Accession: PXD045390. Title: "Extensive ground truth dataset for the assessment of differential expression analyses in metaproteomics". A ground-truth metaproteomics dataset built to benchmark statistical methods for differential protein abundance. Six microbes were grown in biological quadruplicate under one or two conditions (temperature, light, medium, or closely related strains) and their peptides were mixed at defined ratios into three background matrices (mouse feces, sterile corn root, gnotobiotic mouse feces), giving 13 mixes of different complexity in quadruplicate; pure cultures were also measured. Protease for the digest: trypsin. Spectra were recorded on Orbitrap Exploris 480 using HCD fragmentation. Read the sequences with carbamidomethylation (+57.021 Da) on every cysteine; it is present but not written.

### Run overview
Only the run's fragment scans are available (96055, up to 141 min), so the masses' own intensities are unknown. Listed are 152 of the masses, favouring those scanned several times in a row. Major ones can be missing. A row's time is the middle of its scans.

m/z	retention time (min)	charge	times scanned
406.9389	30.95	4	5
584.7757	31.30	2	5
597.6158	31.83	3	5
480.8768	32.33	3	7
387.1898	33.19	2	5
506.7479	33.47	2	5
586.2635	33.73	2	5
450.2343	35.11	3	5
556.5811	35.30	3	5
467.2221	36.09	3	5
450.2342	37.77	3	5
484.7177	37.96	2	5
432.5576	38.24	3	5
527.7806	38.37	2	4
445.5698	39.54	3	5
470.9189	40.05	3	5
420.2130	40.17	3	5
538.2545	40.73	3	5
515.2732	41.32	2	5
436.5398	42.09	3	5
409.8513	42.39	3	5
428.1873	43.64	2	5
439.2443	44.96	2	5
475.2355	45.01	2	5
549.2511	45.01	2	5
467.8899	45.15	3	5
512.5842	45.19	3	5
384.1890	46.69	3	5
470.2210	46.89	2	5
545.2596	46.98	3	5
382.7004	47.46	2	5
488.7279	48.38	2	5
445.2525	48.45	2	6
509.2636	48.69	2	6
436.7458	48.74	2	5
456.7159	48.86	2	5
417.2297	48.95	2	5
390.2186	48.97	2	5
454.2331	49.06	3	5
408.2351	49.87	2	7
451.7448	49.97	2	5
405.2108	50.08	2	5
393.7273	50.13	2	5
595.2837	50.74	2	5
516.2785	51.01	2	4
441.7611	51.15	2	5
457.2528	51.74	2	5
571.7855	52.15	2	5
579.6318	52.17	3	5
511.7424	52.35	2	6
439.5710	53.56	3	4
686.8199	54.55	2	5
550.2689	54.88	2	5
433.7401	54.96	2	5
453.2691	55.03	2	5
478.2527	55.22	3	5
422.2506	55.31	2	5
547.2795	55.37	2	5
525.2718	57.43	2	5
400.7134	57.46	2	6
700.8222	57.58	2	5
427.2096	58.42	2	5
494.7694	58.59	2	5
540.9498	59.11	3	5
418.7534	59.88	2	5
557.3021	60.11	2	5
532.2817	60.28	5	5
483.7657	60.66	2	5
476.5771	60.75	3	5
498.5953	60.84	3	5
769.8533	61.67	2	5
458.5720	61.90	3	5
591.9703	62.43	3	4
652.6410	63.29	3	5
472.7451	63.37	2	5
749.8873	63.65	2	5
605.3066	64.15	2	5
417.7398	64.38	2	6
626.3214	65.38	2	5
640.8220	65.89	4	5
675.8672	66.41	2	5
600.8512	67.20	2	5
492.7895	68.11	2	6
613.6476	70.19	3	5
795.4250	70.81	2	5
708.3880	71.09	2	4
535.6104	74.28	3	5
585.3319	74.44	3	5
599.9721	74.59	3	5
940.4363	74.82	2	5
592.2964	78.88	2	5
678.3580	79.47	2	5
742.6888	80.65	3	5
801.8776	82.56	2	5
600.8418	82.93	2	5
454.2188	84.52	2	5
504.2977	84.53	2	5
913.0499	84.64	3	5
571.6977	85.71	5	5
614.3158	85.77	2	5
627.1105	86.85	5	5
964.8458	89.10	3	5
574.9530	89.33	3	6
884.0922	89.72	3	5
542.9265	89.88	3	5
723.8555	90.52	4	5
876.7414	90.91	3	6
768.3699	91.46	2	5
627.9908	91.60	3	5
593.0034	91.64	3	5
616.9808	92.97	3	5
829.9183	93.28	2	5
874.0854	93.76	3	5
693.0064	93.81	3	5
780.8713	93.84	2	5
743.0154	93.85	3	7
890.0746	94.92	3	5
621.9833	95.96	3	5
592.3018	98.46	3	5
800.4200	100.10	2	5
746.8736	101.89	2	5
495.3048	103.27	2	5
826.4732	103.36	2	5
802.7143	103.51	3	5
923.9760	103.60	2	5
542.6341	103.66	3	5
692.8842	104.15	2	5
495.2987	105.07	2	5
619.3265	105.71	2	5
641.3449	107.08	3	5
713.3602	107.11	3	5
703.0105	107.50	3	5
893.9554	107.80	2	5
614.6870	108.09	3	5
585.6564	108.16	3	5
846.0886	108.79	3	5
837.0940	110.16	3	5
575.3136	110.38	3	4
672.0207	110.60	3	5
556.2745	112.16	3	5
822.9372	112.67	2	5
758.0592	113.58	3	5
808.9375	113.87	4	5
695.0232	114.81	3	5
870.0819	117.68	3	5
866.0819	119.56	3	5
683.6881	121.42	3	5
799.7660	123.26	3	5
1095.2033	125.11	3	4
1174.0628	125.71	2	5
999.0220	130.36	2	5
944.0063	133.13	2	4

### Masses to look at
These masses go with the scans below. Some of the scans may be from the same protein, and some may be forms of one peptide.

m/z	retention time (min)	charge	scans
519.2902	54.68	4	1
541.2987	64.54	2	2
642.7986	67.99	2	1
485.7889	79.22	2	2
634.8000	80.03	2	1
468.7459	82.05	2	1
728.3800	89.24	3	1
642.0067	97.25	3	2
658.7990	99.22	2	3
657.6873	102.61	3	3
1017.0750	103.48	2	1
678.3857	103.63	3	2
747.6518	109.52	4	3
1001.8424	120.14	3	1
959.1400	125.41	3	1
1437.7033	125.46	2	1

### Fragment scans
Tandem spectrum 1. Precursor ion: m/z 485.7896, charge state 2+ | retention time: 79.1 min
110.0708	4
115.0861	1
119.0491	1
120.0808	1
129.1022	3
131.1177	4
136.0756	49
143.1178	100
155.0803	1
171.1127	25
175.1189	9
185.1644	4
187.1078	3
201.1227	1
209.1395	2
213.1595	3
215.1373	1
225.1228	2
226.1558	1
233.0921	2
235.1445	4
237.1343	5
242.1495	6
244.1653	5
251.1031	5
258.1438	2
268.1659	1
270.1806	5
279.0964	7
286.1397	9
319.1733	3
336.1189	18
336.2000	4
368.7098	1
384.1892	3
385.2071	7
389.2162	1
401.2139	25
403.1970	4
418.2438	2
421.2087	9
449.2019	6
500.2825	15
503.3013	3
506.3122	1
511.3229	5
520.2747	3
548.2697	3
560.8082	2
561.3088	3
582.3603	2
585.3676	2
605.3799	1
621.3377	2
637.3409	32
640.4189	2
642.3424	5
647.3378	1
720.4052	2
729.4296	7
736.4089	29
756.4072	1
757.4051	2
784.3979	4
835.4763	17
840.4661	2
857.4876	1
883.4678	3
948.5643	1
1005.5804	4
Leading candidate: IQFAPGLPK
Estimated confidence: 90%
Peaks accounted for:
y_2	244.17
y_5	511.32
y_6	582.36
y_7	729.43
y_8	857.49
b_2	242.15
b_3	389.22
y_1-H2O	129.10
y_2-H2O	226.16
y_8-NH3	840.47
b_2-NH3	225.12
immonium F	120.08
Likely also present: AVYDGLVVHVPER (3+, m/z 485.26): b_2 171.11, y_1 175.12, y_3 401.21, b_4 449.20, y_4 500.28, y_5 637.34, y_6 736.41, y_7 835.48, y_8 948.56, y_9 1005.58

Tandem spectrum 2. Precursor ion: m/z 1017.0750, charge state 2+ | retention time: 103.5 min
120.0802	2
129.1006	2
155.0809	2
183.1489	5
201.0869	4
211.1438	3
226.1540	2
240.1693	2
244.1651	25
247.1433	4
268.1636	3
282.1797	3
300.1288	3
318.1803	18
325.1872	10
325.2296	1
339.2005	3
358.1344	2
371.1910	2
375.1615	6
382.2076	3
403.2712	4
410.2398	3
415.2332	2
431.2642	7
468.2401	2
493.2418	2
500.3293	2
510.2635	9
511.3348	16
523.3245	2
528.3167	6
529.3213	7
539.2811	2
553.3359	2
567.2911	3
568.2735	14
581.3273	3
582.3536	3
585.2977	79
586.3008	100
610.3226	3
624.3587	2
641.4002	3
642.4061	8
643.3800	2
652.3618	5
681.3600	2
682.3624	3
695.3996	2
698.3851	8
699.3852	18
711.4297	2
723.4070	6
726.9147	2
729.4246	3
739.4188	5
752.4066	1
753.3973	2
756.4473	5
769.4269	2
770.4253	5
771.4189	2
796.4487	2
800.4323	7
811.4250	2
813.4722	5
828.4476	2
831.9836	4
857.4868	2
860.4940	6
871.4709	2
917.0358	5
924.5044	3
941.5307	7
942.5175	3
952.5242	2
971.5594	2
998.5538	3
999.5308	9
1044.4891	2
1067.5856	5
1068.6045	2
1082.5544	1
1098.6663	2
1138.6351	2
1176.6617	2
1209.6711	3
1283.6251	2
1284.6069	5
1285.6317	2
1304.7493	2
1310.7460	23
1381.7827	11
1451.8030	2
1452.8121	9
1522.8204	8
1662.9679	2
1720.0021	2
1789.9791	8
Compared with scan 1, the neutral mass is about 1062.57 Da heavier. The peaks in common include that scan's y_2, y_6, y_7 and y_8. Shifted by that mass: scan 1's b_3 to 1451.80 (b_14 here).
Leading candidate: AEIGPIAAPDKIQFAPGLPK
Estimated confidence: 99%
Peaks accounted for:
y_2	244.17
y_6	582.35
y_7	729.42
y_8	857.49
y_10	1098.67
y_12	1310.75
y_13	1381.78
y_14	1452.81
y_14++	726.91
y_16	1662.97
y_16++	831.98
y_17	1720.00
y_17++	860.49
y_18++	917.04
b_2	201.09
b_4	371.19
b_5	468.24
b_6	581.33
b_7	652.36
b_8	723.41
b_12	1176.66
b_14	1451.80
b_15	1522.82
b_18	1789.98
y_1-H2O	129.10
y_2-H2O	226.15
b_15-NH3++	753.40
a_6	553.34
int IGP	268.16
int PIA	282.18
int GPIA	339.20
immonium F	120.08

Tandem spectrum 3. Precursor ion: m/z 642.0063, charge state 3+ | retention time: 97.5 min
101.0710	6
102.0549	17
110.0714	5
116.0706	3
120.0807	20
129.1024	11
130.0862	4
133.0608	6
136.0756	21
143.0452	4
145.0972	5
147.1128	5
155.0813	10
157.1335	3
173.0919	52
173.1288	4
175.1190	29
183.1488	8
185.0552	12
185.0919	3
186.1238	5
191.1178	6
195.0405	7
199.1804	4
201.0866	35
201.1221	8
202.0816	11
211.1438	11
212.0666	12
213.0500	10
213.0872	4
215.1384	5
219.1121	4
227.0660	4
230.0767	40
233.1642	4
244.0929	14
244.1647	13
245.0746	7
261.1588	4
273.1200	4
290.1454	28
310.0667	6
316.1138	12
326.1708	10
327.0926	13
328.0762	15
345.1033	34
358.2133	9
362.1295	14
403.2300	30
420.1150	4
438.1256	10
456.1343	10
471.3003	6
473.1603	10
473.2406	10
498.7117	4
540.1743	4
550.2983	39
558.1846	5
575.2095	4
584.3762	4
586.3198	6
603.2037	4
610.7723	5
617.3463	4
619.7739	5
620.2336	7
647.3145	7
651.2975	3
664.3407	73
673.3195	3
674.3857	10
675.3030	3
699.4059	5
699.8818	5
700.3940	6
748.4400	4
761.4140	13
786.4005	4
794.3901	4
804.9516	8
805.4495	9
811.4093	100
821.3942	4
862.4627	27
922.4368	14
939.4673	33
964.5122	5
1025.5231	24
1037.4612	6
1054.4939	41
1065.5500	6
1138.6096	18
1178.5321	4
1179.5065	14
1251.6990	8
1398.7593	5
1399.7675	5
Leading candidate: AEDPLFILYTSGSTGKPK
Estimated confidence: 90%
Alternatives: AEDPLFLLYTSGSTGKPK [10%]
Peaks accounted for, assuming the first:
y_1	147.11
y_2	244.16
y_7	674.39
y_8	761.41
y_9	862.46
y_10	1025.52
y_11	1138.61
y_12	1251.70
y_13	1398.76
y_13++	699.88
y_15++	804.95
b_2	201.09
b_3	316.11
b_6	673.32
b_7	786.40
y_1-H2O	129.10
y_1-NH3	130.09
y_12-H2O++	617.35
a_2	173.09
int DPL	326.17
int PLF	358.21
int DPLF	473.24
int PLFIL	584.38
immonium E	102.05
immonium F	120.08
immonium Y	136.08
y_15++ iso1	805.45
y_13 iso1	1399.77
Likely also present: DNDQFNFLDR (2+, m/z 642.29): y_1 175.12, b_2 230.08, y_2 290.15, b_3 345.10, y_3 403.23, b_4 473.16, y_4 550.30, b_5 620.23, y_5 664.34, y_6 811.41, y_7 939.47, y_8 1054.49

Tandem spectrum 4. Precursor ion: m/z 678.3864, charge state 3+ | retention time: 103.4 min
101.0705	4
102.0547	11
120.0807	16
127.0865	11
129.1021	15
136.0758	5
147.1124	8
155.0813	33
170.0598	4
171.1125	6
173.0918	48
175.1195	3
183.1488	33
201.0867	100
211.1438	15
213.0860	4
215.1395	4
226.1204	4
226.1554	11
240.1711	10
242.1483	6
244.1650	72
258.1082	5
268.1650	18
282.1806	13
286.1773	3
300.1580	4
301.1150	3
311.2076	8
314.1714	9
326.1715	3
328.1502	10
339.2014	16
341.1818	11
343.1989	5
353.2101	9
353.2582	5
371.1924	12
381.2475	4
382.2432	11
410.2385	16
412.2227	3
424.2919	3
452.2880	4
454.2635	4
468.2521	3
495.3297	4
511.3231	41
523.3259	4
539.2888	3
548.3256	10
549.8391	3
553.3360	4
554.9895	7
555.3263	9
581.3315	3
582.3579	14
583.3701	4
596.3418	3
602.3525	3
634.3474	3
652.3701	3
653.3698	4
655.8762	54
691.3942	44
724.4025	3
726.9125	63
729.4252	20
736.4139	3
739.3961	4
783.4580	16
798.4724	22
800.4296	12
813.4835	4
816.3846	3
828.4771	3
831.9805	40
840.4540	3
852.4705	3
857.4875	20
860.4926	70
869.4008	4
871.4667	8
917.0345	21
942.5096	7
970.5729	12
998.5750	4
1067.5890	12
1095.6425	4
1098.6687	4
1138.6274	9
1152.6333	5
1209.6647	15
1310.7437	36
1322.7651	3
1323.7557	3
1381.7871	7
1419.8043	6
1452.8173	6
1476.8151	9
Same neutral mass as scan 2, at another charge and at about the same time. The peaks in common include that scan's y_10, y_12, y_13, y_14, y_14++, y_16++, y_17++ and y_18++.
Leading candidate: AEIGPIAAPDKIQFAPGLPK
Estimated confidence: 99%
Peaks accounted for:
y_1	147.11
y_2	244.17
y_5	511.32
y_6	582.36
y_7	729.43
y_8	857.49
y_9	970.57
y_10	1098.67
y_10++	549.84
y_12	1310.74
y_12++	655.88
y_13	1381.79
y_13++	691.39
y_14	1452.82
y_14++	726.91
y_15++	783.46
y_16++	831.98
y_17++	860.49
y_18++	917.03
b_2	201.09
b_3	314.17
b_4	371.19
b_6	581.33
b_7	652.37
y_1-H2O	129.10
y_2-H2O	226.16
y_8-NH3	840.45
a_2	173.09
a_3	286.18
a_4	343.20
a_6	553.34
int GP-CO	127.09
int GP	155.08
int IG	171.11
int PI-CO	183.15
int PI	211.14
int PD	213.09
int APG	226.12
int IQ	242.15
int IGP	268.17
int PIA	282.18
int GPIA	339.20
int PDK	341.18
int IGPI	381.25
int PDKI	454.26
immonium Q	101.07
immonium E	102.05
immonium F	120.08

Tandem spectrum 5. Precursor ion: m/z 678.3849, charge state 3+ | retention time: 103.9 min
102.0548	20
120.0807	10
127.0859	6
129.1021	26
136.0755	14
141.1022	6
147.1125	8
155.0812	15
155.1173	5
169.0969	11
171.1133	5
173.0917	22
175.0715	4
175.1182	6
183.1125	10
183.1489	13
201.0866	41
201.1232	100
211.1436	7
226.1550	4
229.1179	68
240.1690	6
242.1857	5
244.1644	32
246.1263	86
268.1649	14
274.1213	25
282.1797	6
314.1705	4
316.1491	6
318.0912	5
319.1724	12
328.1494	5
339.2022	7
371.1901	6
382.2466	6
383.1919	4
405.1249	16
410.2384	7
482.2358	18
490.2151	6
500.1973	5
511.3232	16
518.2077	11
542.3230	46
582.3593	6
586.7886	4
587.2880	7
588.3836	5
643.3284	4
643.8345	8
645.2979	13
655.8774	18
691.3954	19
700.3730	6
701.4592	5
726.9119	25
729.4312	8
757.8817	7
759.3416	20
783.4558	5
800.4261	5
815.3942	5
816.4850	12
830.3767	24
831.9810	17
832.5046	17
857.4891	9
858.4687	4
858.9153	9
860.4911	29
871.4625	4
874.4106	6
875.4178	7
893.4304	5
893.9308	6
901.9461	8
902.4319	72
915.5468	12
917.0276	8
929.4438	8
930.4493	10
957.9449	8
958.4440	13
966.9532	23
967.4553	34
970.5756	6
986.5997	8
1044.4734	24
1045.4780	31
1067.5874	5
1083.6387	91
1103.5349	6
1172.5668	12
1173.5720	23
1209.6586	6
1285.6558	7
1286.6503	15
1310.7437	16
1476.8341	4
Same neutral mass as scan 2, at another charge and at about the same time. Recurring here: that scan's y_6, y_7, y_8, y_12, y_14++, y_16++, y_17++ and y_18++.
Leading candidate: AEIGPIAAPDKIQFAPGLPK
Estimated confidence: 99%
Peaks accounted for:
y_1	147.11
y_2	244.16
y_5	511.32
y_6	582.36
y_7	729.43
y_8	857.49
y_9	970.58
y_12	1310.74
y_12++	655.88
y_13++	691.40
y_14++	726.91
y_15++	783.46
y_16++	831.98
y_17++	860.49
y_18++	917.03
b_2	201.09
b_3	314.17
b_4	371.19
y_1-H2O	129.10
y_2-H2O	226.16
a_2	173.09
int IGP	268.16
int PIA	282.18
int GPIA	339.20
immonium E	102.05
immonium F	120.08
Likely also present: VESSDDILKDVANYYSGR (3+, m/z 677.66): y_1 175.12, b_2 229.12, b_3 316.15, y_3 319.17, y_4 482.24, b_5 518.21, y_5 645.30, y_6 759.34, y_7 830.38, y_8 929.44, y_9 1044.47, y_10 1172.57, y_11 1285.66

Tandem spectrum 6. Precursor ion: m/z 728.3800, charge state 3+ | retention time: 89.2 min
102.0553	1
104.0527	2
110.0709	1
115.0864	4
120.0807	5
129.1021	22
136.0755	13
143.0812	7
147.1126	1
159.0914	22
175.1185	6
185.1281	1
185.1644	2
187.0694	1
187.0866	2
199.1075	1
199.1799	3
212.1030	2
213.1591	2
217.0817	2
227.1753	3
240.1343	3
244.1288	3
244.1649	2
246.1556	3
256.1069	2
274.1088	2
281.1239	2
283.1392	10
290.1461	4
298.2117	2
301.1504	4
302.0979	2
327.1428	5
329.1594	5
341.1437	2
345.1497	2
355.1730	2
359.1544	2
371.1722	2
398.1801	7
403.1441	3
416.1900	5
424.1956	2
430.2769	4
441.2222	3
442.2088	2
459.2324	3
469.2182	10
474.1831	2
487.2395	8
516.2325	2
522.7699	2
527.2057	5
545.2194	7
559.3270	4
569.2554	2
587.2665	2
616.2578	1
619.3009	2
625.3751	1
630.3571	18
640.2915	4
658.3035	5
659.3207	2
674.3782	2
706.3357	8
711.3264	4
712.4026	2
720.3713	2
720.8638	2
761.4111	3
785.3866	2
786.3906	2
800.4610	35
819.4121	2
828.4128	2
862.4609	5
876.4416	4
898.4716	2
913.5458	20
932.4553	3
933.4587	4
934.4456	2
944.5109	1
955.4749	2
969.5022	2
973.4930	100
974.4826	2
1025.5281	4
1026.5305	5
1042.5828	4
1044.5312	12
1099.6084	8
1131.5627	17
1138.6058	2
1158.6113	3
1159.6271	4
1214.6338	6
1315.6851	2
Against scan 3, this peptide measures about 259.12 Da heavier. Recurring here: scan 3's y_1, y_2, y_7, y_8, y_9, y_10 and y_11. Shifted by that mass: that scan's b_6 to 932.46 (b_8 here).
Leading candidate: MKAEDPLFILYTSGSTGKPK
Estimated confidence: 90%
Peaks accounted for:
y_1	147.11
y_2	244.16
y_7	674.38
y_8	761.41
y_9	862.46
y_10	1025.53
y_11	1138.61
b_7	785.39
b_8	932.46
b_10	1158.61
y_1-H2O	129.10
b_4-H2O	442.21
immonium E	102.06
immonium M	104.05
immonium F	120.08
immonium Y	136.08
y_10 iso1	1026.53

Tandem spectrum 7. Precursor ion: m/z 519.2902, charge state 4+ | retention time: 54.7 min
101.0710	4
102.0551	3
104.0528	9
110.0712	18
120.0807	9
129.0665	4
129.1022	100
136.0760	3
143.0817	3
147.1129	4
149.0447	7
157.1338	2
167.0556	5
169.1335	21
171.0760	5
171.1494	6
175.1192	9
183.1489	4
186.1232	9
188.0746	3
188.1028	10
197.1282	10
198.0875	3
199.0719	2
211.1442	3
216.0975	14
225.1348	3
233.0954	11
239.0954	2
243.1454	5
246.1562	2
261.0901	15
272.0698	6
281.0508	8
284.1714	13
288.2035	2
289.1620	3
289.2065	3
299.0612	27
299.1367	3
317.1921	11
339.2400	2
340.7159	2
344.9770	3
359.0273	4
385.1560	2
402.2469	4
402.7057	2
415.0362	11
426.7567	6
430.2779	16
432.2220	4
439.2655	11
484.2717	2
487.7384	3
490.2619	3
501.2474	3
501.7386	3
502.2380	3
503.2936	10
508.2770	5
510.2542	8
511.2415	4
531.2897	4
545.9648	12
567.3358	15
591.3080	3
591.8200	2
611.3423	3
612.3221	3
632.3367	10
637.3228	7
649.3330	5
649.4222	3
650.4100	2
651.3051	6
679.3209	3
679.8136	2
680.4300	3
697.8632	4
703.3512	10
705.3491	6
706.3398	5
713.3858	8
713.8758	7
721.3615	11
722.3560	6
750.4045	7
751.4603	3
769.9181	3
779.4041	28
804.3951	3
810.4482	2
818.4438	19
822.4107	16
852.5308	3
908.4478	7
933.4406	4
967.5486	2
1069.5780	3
Leading candidate: GGKPVPLKDNTDTAIHIAAR
Estimated confidence: 99%
Peaks accounted for:
y_1	175.12
y_2	246.16
y_3	317.19
y_4	430.28
y_5	567.34
y_5++	284.17
y_6	680.43
y_6++	340.72
y_7	751.46
y_8++	426.76
y_9	967.55
y_9++	484.27
y_11++	591.82
y_12++	649.33
y_13++	713.39
y_14++	769.92
y_15++	818.44
y_15+++	545.96
y_17+++	611.34
b_3	243.15
b_5	439.27
b_14++	697.86
b_3-H2O	225.13
int PLK	339.24
immonium H	110.07
Likely also present: MEFTVNNGK (2+, m/z 520.25): y_1 147.11, b_2 261.09, y_4 432.22, y_5 531.29, y_6 632.34, y_7 779.40, y_8 908.45

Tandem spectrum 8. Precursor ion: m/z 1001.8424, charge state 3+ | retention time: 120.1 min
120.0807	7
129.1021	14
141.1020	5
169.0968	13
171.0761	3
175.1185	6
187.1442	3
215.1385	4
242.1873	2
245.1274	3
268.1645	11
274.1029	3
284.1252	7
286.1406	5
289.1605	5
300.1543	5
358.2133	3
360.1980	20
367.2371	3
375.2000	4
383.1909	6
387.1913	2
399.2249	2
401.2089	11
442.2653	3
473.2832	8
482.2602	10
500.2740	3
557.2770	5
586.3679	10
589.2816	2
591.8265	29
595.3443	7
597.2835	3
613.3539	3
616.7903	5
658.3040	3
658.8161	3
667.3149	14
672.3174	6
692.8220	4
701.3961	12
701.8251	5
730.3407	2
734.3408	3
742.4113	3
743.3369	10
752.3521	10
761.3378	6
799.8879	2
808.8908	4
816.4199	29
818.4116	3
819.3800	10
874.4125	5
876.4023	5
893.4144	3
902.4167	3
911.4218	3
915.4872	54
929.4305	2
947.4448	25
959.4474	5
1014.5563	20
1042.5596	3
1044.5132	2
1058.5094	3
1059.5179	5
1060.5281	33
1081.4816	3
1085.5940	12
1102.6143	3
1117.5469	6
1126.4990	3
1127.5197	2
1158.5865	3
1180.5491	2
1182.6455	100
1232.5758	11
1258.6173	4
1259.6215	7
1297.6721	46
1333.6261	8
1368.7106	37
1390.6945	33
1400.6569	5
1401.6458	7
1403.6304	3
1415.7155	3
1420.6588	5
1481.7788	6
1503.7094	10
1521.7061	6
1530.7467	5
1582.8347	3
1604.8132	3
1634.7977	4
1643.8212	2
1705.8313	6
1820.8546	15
Leading candidate: KIAEDDFGALGDTSTLADPAVVDDLIANR as its M+1 isotope
Estimated confidence: 99%
Peaks accounted for:
y_1	175.12
y_2	289.16
y_3	360.20
y_4	473.28
y_5	586.37
y_6	701.40
y_7	816.42
y_8	915.49
y_9	1014.56
y_10	1085.59
y_11	1182.65
y_11++	591.83
y_12	1297.67
y_13	1368.71
y_14	1481.78
y_15	1582.83
b_2	242.19
b_4	442.27
b_6	672.32
b_7	819.38
b_8	876.40
b_9	947.44
b_10	1060.53
b_11	1117.55
b_12	1232.58
b_12++	616.79
b_13	1333.63
b_13++	667.31
b_14	1420.66
b_15	1521.71
b_16	1634.80
b_17	1705.83
b_18	1820.85
b_19++	959.45
b_21++	1044.51
b_9-H2O	929.43
b_13-H2O++	658.30
b_14-NH3	1403.63
b_14-H2O++	701.83
b_15-H2O	1503.71
b_15-H2O++	752.35
b_16-H2O++	808.89
b_18-NH3++	902.42
int PA-CO	141.10
int PA	169.10
int TL-CO	187.14
int TL	215.14
int PAV	268.16
int GDT	274.10
int ADP	284.13
int LGD	286.14
int LAD	300.15
int DPAV	383.19
int PAVVD	482.26
int PAVVDD	597.28
immonium F	120.08

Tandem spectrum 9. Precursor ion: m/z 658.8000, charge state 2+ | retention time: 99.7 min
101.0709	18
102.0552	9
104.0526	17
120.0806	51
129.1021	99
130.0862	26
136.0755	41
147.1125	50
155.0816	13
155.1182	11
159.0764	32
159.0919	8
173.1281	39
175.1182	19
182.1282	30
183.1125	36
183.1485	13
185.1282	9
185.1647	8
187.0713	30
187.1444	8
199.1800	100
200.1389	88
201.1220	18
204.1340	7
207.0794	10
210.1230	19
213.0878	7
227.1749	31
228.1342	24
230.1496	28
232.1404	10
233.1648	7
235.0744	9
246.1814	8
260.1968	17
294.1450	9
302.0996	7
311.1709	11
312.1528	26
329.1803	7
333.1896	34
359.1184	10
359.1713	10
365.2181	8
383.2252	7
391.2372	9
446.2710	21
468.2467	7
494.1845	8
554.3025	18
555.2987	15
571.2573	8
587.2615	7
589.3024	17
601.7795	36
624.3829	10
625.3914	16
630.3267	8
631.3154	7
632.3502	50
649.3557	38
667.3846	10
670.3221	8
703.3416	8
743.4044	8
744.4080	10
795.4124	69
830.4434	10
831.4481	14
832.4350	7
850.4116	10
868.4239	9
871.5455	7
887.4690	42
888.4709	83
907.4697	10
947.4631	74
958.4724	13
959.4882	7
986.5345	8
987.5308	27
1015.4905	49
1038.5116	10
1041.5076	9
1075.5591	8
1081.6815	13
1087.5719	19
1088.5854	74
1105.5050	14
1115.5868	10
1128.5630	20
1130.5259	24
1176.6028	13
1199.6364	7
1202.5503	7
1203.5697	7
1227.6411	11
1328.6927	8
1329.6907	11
Leading candidate: DADGYYWITGR
Estimated confidence: 99%
Peaks accounted for:
y_1	175.12
y_2	232.14
y_3	333.19
y_4	446.27
y_5	632.35
y_6	795.41
y_7	958.47
y_8	1015.49
y_9	1130.53
b_2	187.07
b_3	302.10
b_4	359.12
a_2	159.08
immonium Y	136.08
immonium W	159.09
Likely also present: LLTGERPEPTFLVTKPFNPDMVK (4+, m/z 658.11): y_1 147.11, b_2 227.17, y_2 246.18, y_5 589.30, y_6 703.34, y_7 850.41, y_8 947.46, y_9 1075.56, y_10 1176.60

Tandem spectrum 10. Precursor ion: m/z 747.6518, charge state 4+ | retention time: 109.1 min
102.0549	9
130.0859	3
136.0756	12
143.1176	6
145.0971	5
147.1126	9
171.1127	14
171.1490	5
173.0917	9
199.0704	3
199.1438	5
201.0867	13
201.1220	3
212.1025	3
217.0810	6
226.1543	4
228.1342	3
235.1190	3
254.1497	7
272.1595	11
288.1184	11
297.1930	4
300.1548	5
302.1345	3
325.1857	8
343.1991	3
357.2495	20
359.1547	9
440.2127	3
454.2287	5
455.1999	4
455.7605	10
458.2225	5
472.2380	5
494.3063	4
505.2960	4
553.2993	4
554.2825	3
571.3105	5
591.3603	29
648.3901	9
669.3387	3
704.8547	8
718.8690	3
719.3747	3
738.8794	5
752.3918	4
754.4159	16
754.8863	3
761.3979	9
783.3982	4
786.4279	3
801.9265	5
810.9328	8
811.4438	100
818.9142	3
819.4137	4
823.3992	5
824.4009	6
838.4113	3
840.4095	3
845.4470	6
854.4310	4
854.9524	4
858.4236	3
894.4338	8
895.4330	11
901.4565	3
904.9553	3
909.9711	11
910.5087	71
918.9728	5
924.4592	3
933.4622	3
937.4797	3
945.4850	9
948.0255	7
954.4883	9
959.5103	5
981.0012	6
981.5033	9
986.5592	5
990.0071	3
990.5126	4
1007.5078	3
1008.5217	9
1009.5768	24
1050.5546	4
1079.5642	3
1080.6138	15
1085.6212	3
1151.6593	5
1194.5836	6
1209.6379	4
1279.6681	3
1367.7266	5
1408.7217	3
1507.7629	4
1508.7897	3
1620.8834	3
Leading candidate: LGTAEVESALVSHNLVSEAAVVGYPHPIK
Estimated confidence: 99%
Peaks accounted for:
y_1	147.11
y_3	357.25
y_4	494.31
y_5	591.36
y_6	754.42
y_7	811.44
y_8	910.51
y_8++	455.76
y_9	1009.58
y_9++	505.30
y_10	1080.61
y_11	1151.66
y_13	1367.73
y_18++	959.51
y_28++++	719.37
b_2	171.11
b_3	272.16
b_4	343.20
b_5	472.24
b_6	571.31
b_9	858.42
b_14	1408.72
b_14++	704.85
b_15++	761.40
b_16	1620.88
b_16++	810.93
b_18++	918.97
b_19++	954.49
b_20++	990.01
y_1-NH3	130.09
b_3-H2O	254.15
b_4-H2O	325.19
b_5-H2O	454.23
b_6-H2O	553.30
b_9-H2O	840.41
b_15-H2O++	752.39
b_16-H2O++	801.93
b_17-H2O++	845.45
b_18-H2O++	909.97
b_19-H2O++	945.49
b_20-H2O++	981.00
b_20-NH3++	981.50
a_2	143.12
int TA-CO	145.10
int VV-CO	171.15
int TA	173.09
int ES-H2O	199.07
int VV	199.14
int ES	217.08
int NL	228.13
int PH	235.12
int ESA	288.12
int TAE	302.13
int GTAE	359.15
int GYPH	455.20
immonium E	102.05
immonium Y	136.08
b_20++ iso1	990.51
Likely also present: AEVDALADALDYAR (2+, m/z 746.86): b_2 201.09, b_3 300.15, y_7 823.40, y_8 894.43, y_9 1007.51

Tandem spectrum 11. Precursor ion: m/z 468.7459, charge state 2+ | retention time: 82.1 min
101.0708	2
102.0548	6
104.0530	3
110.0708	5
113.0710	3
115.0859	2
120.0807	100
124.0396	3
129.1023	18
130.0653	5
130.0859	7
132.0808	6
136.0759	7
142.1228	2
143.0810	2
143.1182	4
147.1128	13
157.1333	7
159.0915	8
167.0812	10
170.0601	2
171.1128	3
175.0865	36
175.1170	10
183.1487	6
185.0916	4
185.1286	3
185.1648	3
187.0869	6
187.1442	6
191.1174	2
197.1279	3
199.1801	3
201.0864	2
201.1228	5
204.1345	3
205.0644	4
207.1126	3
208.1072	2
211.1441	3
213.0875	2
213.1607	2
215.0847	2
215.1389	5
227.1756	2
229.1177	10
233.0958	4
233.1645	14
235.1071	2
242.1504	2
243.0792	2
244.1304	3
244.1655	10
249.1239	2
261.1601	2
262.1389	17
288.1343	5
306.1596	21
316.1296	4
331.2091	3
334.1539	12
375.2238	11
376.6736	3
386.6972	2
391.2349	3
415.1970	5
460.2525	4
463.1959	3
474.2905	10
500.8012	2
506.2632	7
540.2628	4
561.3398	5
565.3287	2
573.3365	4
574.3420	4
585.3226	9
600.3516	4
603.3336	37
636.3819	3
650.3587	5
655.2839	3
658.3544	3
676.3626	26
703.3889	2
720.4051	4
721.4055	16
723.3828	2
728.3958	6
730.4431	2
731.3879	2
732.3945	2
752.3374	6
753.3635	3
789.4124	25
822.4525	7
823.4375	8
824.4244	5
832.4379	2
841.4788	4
Leading candidate: FWEVIDK
Estimated confidence: 99%
Peaks accounted for:
y_1	147.11
y_2	262.14
y_3	375.22
y_4	474.29
y_5	603.33
y_6	789.41
b_2	334.15
b_3	463.20
y_1-H2O	129.10
y_1-NH3	130.09
y_2-H2O	244.13
y_5-H2O	585.32
y_6-NH3++	386.70
a_2	306.16
int WEV	415.20
immonium E	102.05
immonium F	120.08
immonium W	159.09

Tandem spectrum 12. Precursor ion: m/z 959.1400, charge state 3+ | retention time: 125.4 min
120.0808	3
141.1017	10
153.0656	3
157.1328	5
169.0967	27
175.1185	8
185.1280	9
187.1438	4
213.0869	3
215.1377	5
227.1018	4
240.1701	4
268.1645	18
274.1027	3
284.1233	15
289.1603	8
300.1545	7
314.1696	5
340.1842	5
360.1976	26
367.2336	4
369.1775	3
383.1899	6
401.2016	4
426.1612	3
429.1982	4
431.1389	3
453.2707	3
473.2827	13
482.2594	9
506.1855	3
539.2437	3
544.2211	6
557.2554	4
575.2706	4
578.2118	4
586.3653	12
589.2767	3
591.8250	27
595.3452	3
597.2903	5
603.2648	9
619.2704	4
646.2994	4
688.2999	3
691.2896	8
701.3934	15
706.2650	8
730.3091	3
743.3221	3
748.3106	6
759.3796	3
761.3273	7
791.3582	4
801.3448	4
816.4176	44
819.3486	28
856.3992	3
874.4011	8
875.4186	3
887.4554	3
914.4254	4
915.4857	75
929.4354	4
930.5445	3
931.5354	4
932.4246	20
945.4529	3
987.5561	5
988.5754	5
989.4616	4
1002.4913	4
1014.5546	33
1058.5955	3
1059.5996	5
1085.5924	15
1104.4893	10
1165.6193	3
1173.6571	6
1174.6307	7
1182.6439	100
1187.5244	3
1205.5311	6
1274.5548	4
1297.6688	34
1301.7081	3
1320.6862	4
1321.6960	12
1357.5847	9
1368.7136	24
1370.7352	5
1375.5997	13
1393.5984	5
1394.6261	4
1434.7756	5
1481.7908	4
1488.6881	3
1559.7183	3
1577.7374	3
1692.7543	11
Leading candidate: IAEDDFGALGDTSTLADPAVVDDLIANR as its M+1 isotope
Estimated confidence: 99%
Peaks accounted for:
y_1	175.12
y_2	289.16
y_3	360.20
y_4	473.28
y_5	586.37
y_6	701.39
y_7	816.42
y_8	915.49
y_9	1014.55
y_10	1085.59
y_11	1182.64
y_11++	591.83
y_12	1297.67
y_13	1368.71
y_14	1481.79
b_2	185.13
b_3	314.17
b_4	429.20
b_5	544.22
b_6	691.29
b_7	748.31
b_8	819.35
b_9	932.42
b_10	989.46
b_11	1104.49
b_12	1205.53
b_14	1393.60
b_16	1577.74
b_17	1692.75
y_11-NH3	1165.62
b_7-H2O	730.31
b_8-H2O	801.34
b_9-H2O	914.43
b_12-H2O	1187.52
b_13-H2O	1274.55
b_14-H2O	1375.60
b_15-H2O	1488.69
b_16-H2O	1559.72
a_2	157.13
a_4	401.20
a_8	791.36
int PA-CO	141.10
int PA	169.10
int TL-CO	187.14
int DP	213.09
int TL	215.14
int PAV	268.16
int GDT	274.10
int ADP	284.12
int LAD	300.15
int PAVV	367.23
int DPAV	383.19
int AEDD	431.14
int PAVVD	482.26
int PAVVDD	597.29
immonium F	120.08

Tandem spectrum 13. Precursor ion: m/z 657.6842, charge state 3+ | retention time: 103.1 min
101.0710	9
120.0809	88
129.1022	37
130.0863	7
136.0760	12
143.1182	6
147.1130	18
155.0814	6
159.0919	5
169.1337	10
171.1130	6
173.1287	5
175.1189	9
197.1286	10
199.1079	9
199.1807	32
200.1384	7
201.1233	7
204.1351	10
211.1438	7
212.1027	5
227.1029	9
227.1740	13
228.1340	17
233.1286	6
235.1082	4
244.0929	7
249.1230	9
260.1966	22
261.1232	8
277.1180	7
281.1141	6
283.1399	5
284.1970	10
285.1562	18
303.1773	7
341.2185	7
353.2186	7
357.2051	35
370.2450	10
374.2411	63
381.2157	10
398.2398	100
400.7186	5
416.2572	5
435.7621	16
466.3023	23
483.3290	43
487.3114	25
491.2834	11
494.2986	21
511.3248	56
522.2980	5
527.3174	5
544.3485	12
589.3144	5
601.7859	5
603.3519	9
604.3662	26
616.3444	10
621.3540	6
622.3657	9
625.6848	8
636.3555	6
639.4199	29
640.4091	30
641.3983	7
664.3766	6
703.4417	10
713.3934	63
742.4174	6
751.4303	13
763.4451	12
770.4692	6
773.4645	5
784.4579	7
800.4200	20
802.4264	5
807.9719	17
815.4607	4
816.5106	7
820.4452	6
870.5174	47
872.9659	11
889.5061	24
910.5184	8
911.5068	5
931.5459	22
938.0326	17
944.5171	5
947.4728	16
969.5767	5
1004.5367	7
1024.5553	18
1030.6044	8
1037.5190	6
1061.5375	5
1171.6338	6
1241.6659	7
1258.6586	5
Leading candidate: IGAVHSVVFGGFSPEALAGR
Estimated confidence: 99%
Peaks accounted for:
y_1	175.12
y_3	303.18
y_4	416.26
y_6	616.34
y_7	713.39
y_7++	357.21
y_8	800.42
y_8++	400.72
y_11	1061.54
b_2	171.11
b_4	341.22
b_7	664.38
b_8	763.45
b_9	910.52
b_11	1024.56
b_12	1171.63
b_13	1258.66
a_2	143.12
int GAV	228.13
immonium F	120.08

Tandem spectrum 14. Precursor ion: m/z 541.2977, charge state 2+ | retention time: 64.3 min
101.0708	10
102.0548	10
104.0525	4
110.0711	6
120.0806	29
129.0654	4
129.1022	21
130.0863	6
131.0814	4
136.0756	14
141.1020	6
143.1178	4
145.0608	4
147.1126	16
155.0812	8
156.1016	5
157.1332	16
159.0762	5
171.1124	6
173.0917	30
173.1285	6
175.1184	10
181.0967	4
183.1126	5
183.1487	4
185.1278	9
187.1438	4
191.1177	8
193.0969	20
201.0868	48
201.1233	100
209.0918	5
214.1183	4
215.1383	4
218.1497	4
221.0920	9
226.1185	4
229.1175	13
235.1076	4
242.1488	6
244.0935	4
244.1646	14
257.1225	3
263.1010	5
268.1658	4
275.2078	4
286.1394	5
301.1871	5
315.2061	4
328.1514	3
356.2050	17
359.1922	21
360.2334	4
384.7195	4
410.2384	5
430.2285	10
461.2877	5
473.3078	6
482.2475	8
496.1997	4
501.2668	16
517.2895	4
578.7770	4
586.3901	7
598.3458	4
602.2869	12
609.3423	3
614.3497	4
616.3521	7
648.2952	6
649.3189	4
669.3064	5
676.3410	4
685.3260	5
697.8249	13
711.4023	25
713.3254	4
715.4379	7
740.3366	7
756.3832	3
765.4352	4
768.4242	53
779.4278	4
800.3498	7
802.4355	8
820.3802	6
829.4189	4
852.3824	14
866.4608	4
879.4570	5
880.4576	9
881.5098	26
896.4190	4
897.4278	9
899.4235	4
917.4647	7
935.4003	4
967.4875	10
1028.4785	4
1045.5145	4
Compared with scan 5, the neutral mass is about 951.55 Da lighter. Recurring here: that scan's b_2 and y_1. Shifted by that mass, divided by the ion's charge: that scan's y_12 to 359.19 (y_3 here), y_16++ to 356.21 (y_7++ here), y_17++ to 384.72 (y_8++ here).
Leading candidate: AEIGPIAAPDK
Estimated confidence: 99%
Peaks accounted for:
y_1	147.11
y_3	359.19
y_4	430.23
y_5	501.27
y_6	614.35
y_7	711.40
y_7++	356.21
y_8	768.42
y_8++	384.72
y_9	881.51
b_2	201.09
y_1-H2O	129.10
y_1-NH3	130.09
b_10-H2O	917.46
a_2	173.09
int IGP	268.17
immonium E	102.05

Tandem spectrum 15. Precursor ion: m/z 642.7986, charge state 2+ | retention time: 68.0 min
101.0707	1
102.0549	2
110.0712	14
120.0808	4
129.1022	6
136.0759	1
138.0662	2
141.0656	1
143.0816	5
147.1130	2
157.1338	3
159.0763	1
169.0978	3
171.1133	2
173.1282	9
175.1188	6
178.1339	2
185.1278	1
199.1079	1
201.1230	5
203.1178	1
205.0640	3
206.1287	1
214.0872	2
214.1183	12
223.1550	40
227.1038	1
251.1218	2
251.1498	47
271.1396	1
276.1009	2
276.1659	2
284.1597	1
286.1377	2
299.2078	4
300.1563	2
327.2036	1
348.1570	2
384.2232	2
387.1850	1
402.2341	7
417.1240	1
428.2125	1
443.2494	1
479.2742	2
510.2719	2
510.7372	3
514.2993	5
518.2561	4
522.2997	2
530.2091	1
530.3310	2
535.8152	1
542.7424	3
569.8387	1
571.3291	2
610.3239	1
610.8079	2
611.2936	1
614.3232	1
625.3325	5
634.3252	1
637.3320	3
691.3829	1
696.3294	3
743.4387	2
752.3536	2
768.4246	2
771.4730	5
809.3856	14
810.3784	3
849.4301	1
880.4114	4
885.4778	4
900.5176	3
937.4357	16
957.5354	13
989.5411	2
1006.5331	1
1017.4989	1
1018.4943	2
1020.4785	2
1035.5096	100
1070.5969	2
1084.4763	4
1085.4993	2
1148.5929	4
Leading candidate: SLM[Oxidation]GAGDDFVTR
Estimated confidence: 99%
Peaks accounted for:
y_1	175.12
y_2	276.17
y_4	522.30
y_5	637.33
y_6	752.35
y_7	809.39
y_8	880.41
y_9	937.44
y_10	1084.48
y_10++	542.74
b_2	201.12
b_3	348.16
y_10-CH4SO	1020.48
y_10-CH4SO++	510.74
b_3-CH4SO	284.16
a_2	173.13
immonium F	120.08

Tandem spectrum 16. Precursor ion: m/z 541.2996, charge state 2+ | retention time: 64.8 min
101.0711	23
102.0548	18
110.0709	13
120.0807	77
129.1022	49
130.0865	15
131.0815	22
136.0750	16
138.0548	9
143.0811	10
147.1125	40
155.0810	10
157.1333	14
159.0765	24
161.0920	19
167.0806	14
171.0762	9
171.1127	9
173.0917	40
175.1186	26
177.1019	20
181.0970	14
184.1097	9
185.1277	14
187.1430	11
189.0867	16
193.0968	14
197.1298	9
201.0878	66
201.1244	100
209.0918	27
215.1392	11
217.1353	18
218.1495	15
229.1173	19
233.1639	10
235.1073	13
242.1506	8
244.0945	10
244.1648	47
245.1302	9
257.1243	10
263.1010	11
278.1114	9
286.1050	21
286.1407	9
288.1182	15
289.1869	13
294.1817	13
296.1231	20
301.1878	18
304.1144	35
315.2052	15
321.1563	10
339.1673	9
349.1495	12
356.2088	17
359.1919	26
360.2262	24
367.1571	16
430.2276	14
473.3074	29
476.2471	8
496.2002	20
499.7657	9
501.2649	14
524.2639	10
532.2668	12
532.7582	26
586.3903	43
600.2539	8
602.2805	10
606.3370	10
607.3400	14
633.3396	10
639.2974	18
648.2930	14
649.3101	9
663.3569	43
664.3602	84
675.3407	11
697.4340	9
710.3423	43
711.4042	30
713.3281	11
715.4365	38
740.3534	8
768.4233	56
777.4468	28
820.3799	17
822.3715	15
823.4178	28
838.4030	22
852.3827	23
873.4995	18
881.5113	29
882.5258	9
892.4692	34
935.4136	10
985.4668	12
The same precursor as scan 14 and at about the same time. Shared peaks include that scan's y_1, y_3, y_4, y_5, y_7, y_7++, y_8 and y_9.
Leading candidate: AEIGPIAAPDK
Estimated confidence: 99%
Peaks accounted for:
y_1	147.11
y_3	359.19
y_4	430.23
y_5	501.26
y_7	711.40
y_7++	356.21
y_8	768.42
y_9	881.51
b_2	201.09
y_1-H2O	129.10
y_1-NH3	130.09
a_2	173.09
immonium E	102.05

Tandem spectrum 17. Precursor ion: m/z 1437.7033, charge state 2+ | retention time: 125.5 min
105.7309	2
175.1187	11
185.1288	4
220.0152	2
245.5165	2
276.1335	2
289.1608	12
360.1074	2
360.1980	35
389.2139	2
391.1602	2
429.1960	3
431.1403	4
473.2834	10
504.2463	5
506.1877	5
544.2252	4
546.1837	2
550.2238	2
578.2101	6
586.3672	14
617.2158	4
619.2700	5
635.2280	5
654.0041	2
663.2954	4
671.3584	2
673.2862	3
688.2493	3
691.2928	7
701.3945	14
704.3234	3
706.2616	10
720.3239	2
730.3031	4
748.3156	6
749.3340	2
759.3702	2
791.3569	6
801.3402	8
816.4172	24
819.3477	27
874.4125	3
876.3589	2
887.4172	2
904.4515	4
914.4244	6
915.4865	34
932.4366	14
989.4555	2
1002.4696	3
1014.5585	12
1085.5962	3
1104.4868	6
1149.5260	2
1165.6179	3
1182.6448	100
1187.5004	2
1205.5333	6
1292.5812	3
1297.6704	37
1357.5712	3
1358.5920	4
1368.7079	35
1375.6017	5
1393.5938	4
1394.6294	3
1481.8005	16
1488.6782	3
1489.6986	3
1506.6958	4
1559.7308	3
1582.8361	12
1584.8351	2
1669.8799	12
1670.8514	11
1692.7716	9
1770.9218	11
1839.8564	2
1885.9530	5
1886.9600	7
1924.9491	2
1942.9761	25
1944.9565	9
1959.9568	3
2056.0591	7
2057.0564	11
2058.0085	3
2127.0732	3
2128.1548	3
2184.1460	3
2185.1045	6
Leading candidate: IAEDDFGALGDTSTLADPAVVDDLIANR
Estimated confidence: 99%
Peaks accounted for:
y_1	175.12
y_2	289.16
y_3	360.20
y_4	473.28
y_5	586.37
y_6	701.39
y_7	816.42
y_8	915.49
y_9	1014.56
y_10	1085.60
y_11	1182.64
y_12	1297.67
y_13	1368.71
y_14	1481.80
y_15	1582.84
y_16	1669.88
y_17	1770.92
y_18	1885.95
y_19	1942.98
y_20	2056.06
y_21	2127.07
b_2	185.13
b_4	429.20
b_5	544.23
b_6	691.29
b_7	748.32
b_8	819.35
b_9	932.44
b_10	989.46
b_11	1104.49
b_12	1205.53
b_13	1292.58
b_14	1393.59
b_15	1506.70
b_17	1692.77
y_11-NH3	1165.62
y_19-H2O	1924.95
b_6-H2O	673.29
b_7-H2O	730.30
b_8-H2O	801.34
b_9-H2O	914.42
b_14-H2O	1375.60
b_15-H2O	1488.68
b_16-H2O	1559.73
a_6	663.30
a_7	720.32
a_8	791.36
int FGA	276.13
int DFGA	391.16
int AEDD	431.14
y_18 iso1	1886.96
y_20 iso1	2057.06

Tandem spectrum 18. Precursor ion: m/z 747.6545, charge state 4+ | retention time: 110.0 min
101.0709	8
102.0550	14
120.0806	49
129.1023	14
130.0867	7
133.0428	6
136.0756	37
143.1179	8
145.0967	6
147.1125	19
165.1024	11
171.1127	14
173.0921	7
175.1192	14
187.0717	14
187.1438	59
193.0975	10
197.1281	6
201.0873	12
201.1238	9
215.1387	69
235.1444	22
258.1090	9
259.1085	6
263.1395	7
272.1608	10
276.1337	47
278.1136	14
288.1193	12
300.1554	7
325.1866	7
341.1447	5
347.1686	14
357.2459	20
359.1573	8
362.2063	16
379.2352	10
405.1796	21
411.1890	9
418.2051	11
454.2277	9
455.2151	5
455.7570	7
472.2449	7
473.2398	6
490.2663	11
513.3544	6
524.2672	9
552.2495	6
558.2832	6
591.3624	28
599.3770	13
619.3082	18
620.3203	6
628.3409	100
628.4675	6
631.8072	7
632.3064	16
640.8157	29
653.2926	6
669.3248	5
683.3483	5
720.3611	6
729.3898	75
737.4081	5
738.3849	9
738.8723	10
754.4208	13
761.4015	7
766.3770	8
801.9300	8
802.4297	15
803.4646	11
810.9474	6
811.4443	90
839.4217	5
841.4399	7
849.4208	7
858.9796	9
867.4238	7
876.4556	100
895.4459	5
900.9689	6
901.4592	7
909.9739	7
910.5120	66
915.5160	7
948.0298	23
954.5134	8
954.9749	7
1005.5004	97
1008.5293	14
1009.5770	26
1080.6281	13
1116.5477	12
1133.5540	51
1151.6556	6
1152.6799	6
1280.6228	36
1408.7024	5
Same precursor as scan 10. Shared peaks include that scan's y_5, y_6, y_7, y_8, y_8++, y_9, y_10 and y_11.
Leading candidate: LGTAEVESALVSHNLVSEAAVVGYPHPIK
Estimated confidence: 99%
Peaks accounted for:
y_1	147.11
y_3	357.25
y_5	591.36
y_6	754.42
y_7	811.44
y_8	910.51
y_8++	455.76
y_9	1009.58
y_10	1080.63
y_11	1151.66
b_2	171.11
b_3	272.16
b_5	472.24
b_14	1408.70
b_15++	761.40
b_16++	810.95
y_1-H2O	129.10
y_1-NH3	130.09
y_6-NH3	737.41
b_4-H2O	325.19
b_5-H2O	454.23
b_16-H2O++	801.93
b_16-NH3++	802.43
b_18-H2O++	909.97
a_2	143.12
int ESA	288.12
int AEV	300.16
int GTAE	359.16
immonium E	102.06
immonium Y	136.08
Likely also present: TLFQEFTPLAGDR (2+, m/z 747.88): y_1 175.12, b_2 215.14, y_3 347.17, b_3 362.21, y_4 418.21, b_4 490.27, b_5 619.31, y_6 628.34, y_7 729.39, b_6 766.38, b_7 867.42, y_8 876.46, y_9 1005.50, y_10 1133.55, y_11 1280.62

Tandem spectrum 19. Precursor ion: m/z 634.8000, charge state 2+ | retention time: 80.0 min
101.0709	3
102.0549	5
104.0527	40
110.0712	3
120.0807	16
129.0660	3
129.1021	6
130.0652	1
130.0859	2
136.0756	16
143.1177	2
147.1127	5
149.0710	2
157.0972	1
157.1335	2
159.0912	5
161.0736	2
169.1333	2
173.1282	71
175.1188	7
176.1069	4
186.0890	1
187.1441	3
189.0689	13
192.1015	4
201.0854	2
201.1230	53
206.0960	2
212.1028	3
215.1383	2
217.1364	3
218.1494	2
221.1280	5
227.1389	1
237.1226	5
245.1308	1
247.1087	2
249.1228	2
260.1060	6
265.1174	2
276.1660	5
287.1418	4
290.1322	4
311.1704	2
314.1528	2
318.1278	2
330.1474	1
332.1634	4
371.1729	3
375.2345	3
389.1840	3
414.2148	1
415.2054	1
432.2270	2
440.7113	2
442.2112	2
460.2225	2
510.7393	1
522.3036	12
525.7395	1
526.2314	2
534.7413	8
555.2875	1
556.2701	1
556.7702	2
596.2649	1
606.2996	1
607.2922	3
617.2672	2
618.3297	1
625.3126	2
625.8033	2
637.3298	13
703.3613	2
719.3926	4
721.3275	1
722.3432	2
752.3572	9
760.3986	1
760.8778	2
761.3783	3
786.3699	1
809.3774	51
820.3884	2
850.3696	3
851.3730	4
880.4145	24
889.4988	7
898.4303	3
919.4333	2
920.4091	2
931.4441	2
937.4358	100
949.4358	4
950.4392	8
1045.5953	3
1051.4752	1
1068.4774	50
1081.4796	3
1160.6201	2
Against scan 15, this peptide measures about 16.00 Da lighter. Recurring here: scan 15's y_1, y_2, y_4, y_5, y_6, y_7, y_8 and y_9. Shifted by that mass, divided by the ion's charge: that scan's b_3 to 332.16, y_10 to 1068.48, y_10++ to 534.74.
Leading candidate: SLMGAGDDFVTR
Estimated confidence: 99%
Peaks accounted for:
y_1	175.12
y_2	276.17
y_3	375.23
y_4	522.30
y_5	637.33
y_6	752.36
y_7	809.38
y_8	880.41
y_8++	440.71
y_9	937.44
y_10	1068.48
y_10++	534.74
b_2	201.12
b_3	332.16
b_4	389.18
b_5	460.22
y_9-H2O	919.43
y_9-NH3	920.41
y_10-H2O++	525.74
y_10-NH3++	526.23
b_3-H2O	314.15
b_4-H2O	371.17
b_5-H2O	442.21
a_2	173.13
a_5	432.23
int GA-CO	101.07
int GA	129.07
int MG-CO	161.07
int GAG	186.09
int MG	189.07
int LM-CO	217.14
int LM	245.13
int MGA	260.11
immonium M	104.05
immonium F	120.08
Likely also present: WMVEDASCLR (2+, m/z 633.78): b_2 318.13, y_5 606.30, y_6 721.33, y_7 850.37, y_8 949.44

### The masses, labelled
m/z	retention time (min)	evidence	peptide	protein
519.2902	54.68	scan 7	GGKPVPLKDNTDTAIHIAAR	acsA
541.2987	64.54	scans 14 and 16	AEIGPIAAPDK	acsA
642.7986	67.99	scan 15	SLM[Oxidation]GAGDDFVTR	acsA
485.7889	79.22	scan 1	IQFAPGLPK	acsA
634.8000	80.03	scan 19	SLMGAGDDFVTR	acsA
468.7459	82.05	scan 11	FWEVIDK	acsA
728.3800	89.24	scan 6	MKAEDPLFILYTSGSTGKPK	acsA
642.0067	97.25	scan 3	AEDPLFILYTSGSTGKPK	acsA (or a close relative)
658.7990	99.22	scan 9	DADGYYWITGR	acsA
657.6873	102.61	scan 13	IGAVHSVVFGGFSPEALAGR	acsA
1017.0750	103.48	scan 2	AEIGPIAAPDKIQFAPGLPK	acsA
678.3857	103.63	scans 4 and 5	AEIGPIAAPDKIQFAPGLPK	acsA
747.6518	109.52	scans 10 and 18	LGTAEVESALVSHNLVSEAAVVGYPHPIK	acsA
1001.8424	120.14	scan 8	KIAEDDFGALGDTSTLADPAVVDDLIANR as its M+1 isotope	acsA
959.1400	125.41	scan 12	IAEDDFGALGDTSTLADPAVVDDLIANR as its M+1 isotope	acsA
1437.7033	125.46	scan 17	IAEDDFGALGDTSTLADPAVVDDLIANR	acsA

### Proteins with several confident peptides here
- Scans 1, 2, 3, 4, 5, 6, 7, 8, 9, 10, 11, 12, 13, 14, 15, 16, 17, 18 and 19: 13 peptides of Acetyl-coenzyme A synthetase (acsA, B5ZV36, Rhizobium leguminosarum). These scans cover residues 153-172, 190-209, 253-272, 342-348, 363-374, 505-515, 527-555, 585-604 and 617-645 of its 651 residues. 1 of the peptides could also come from a close relative.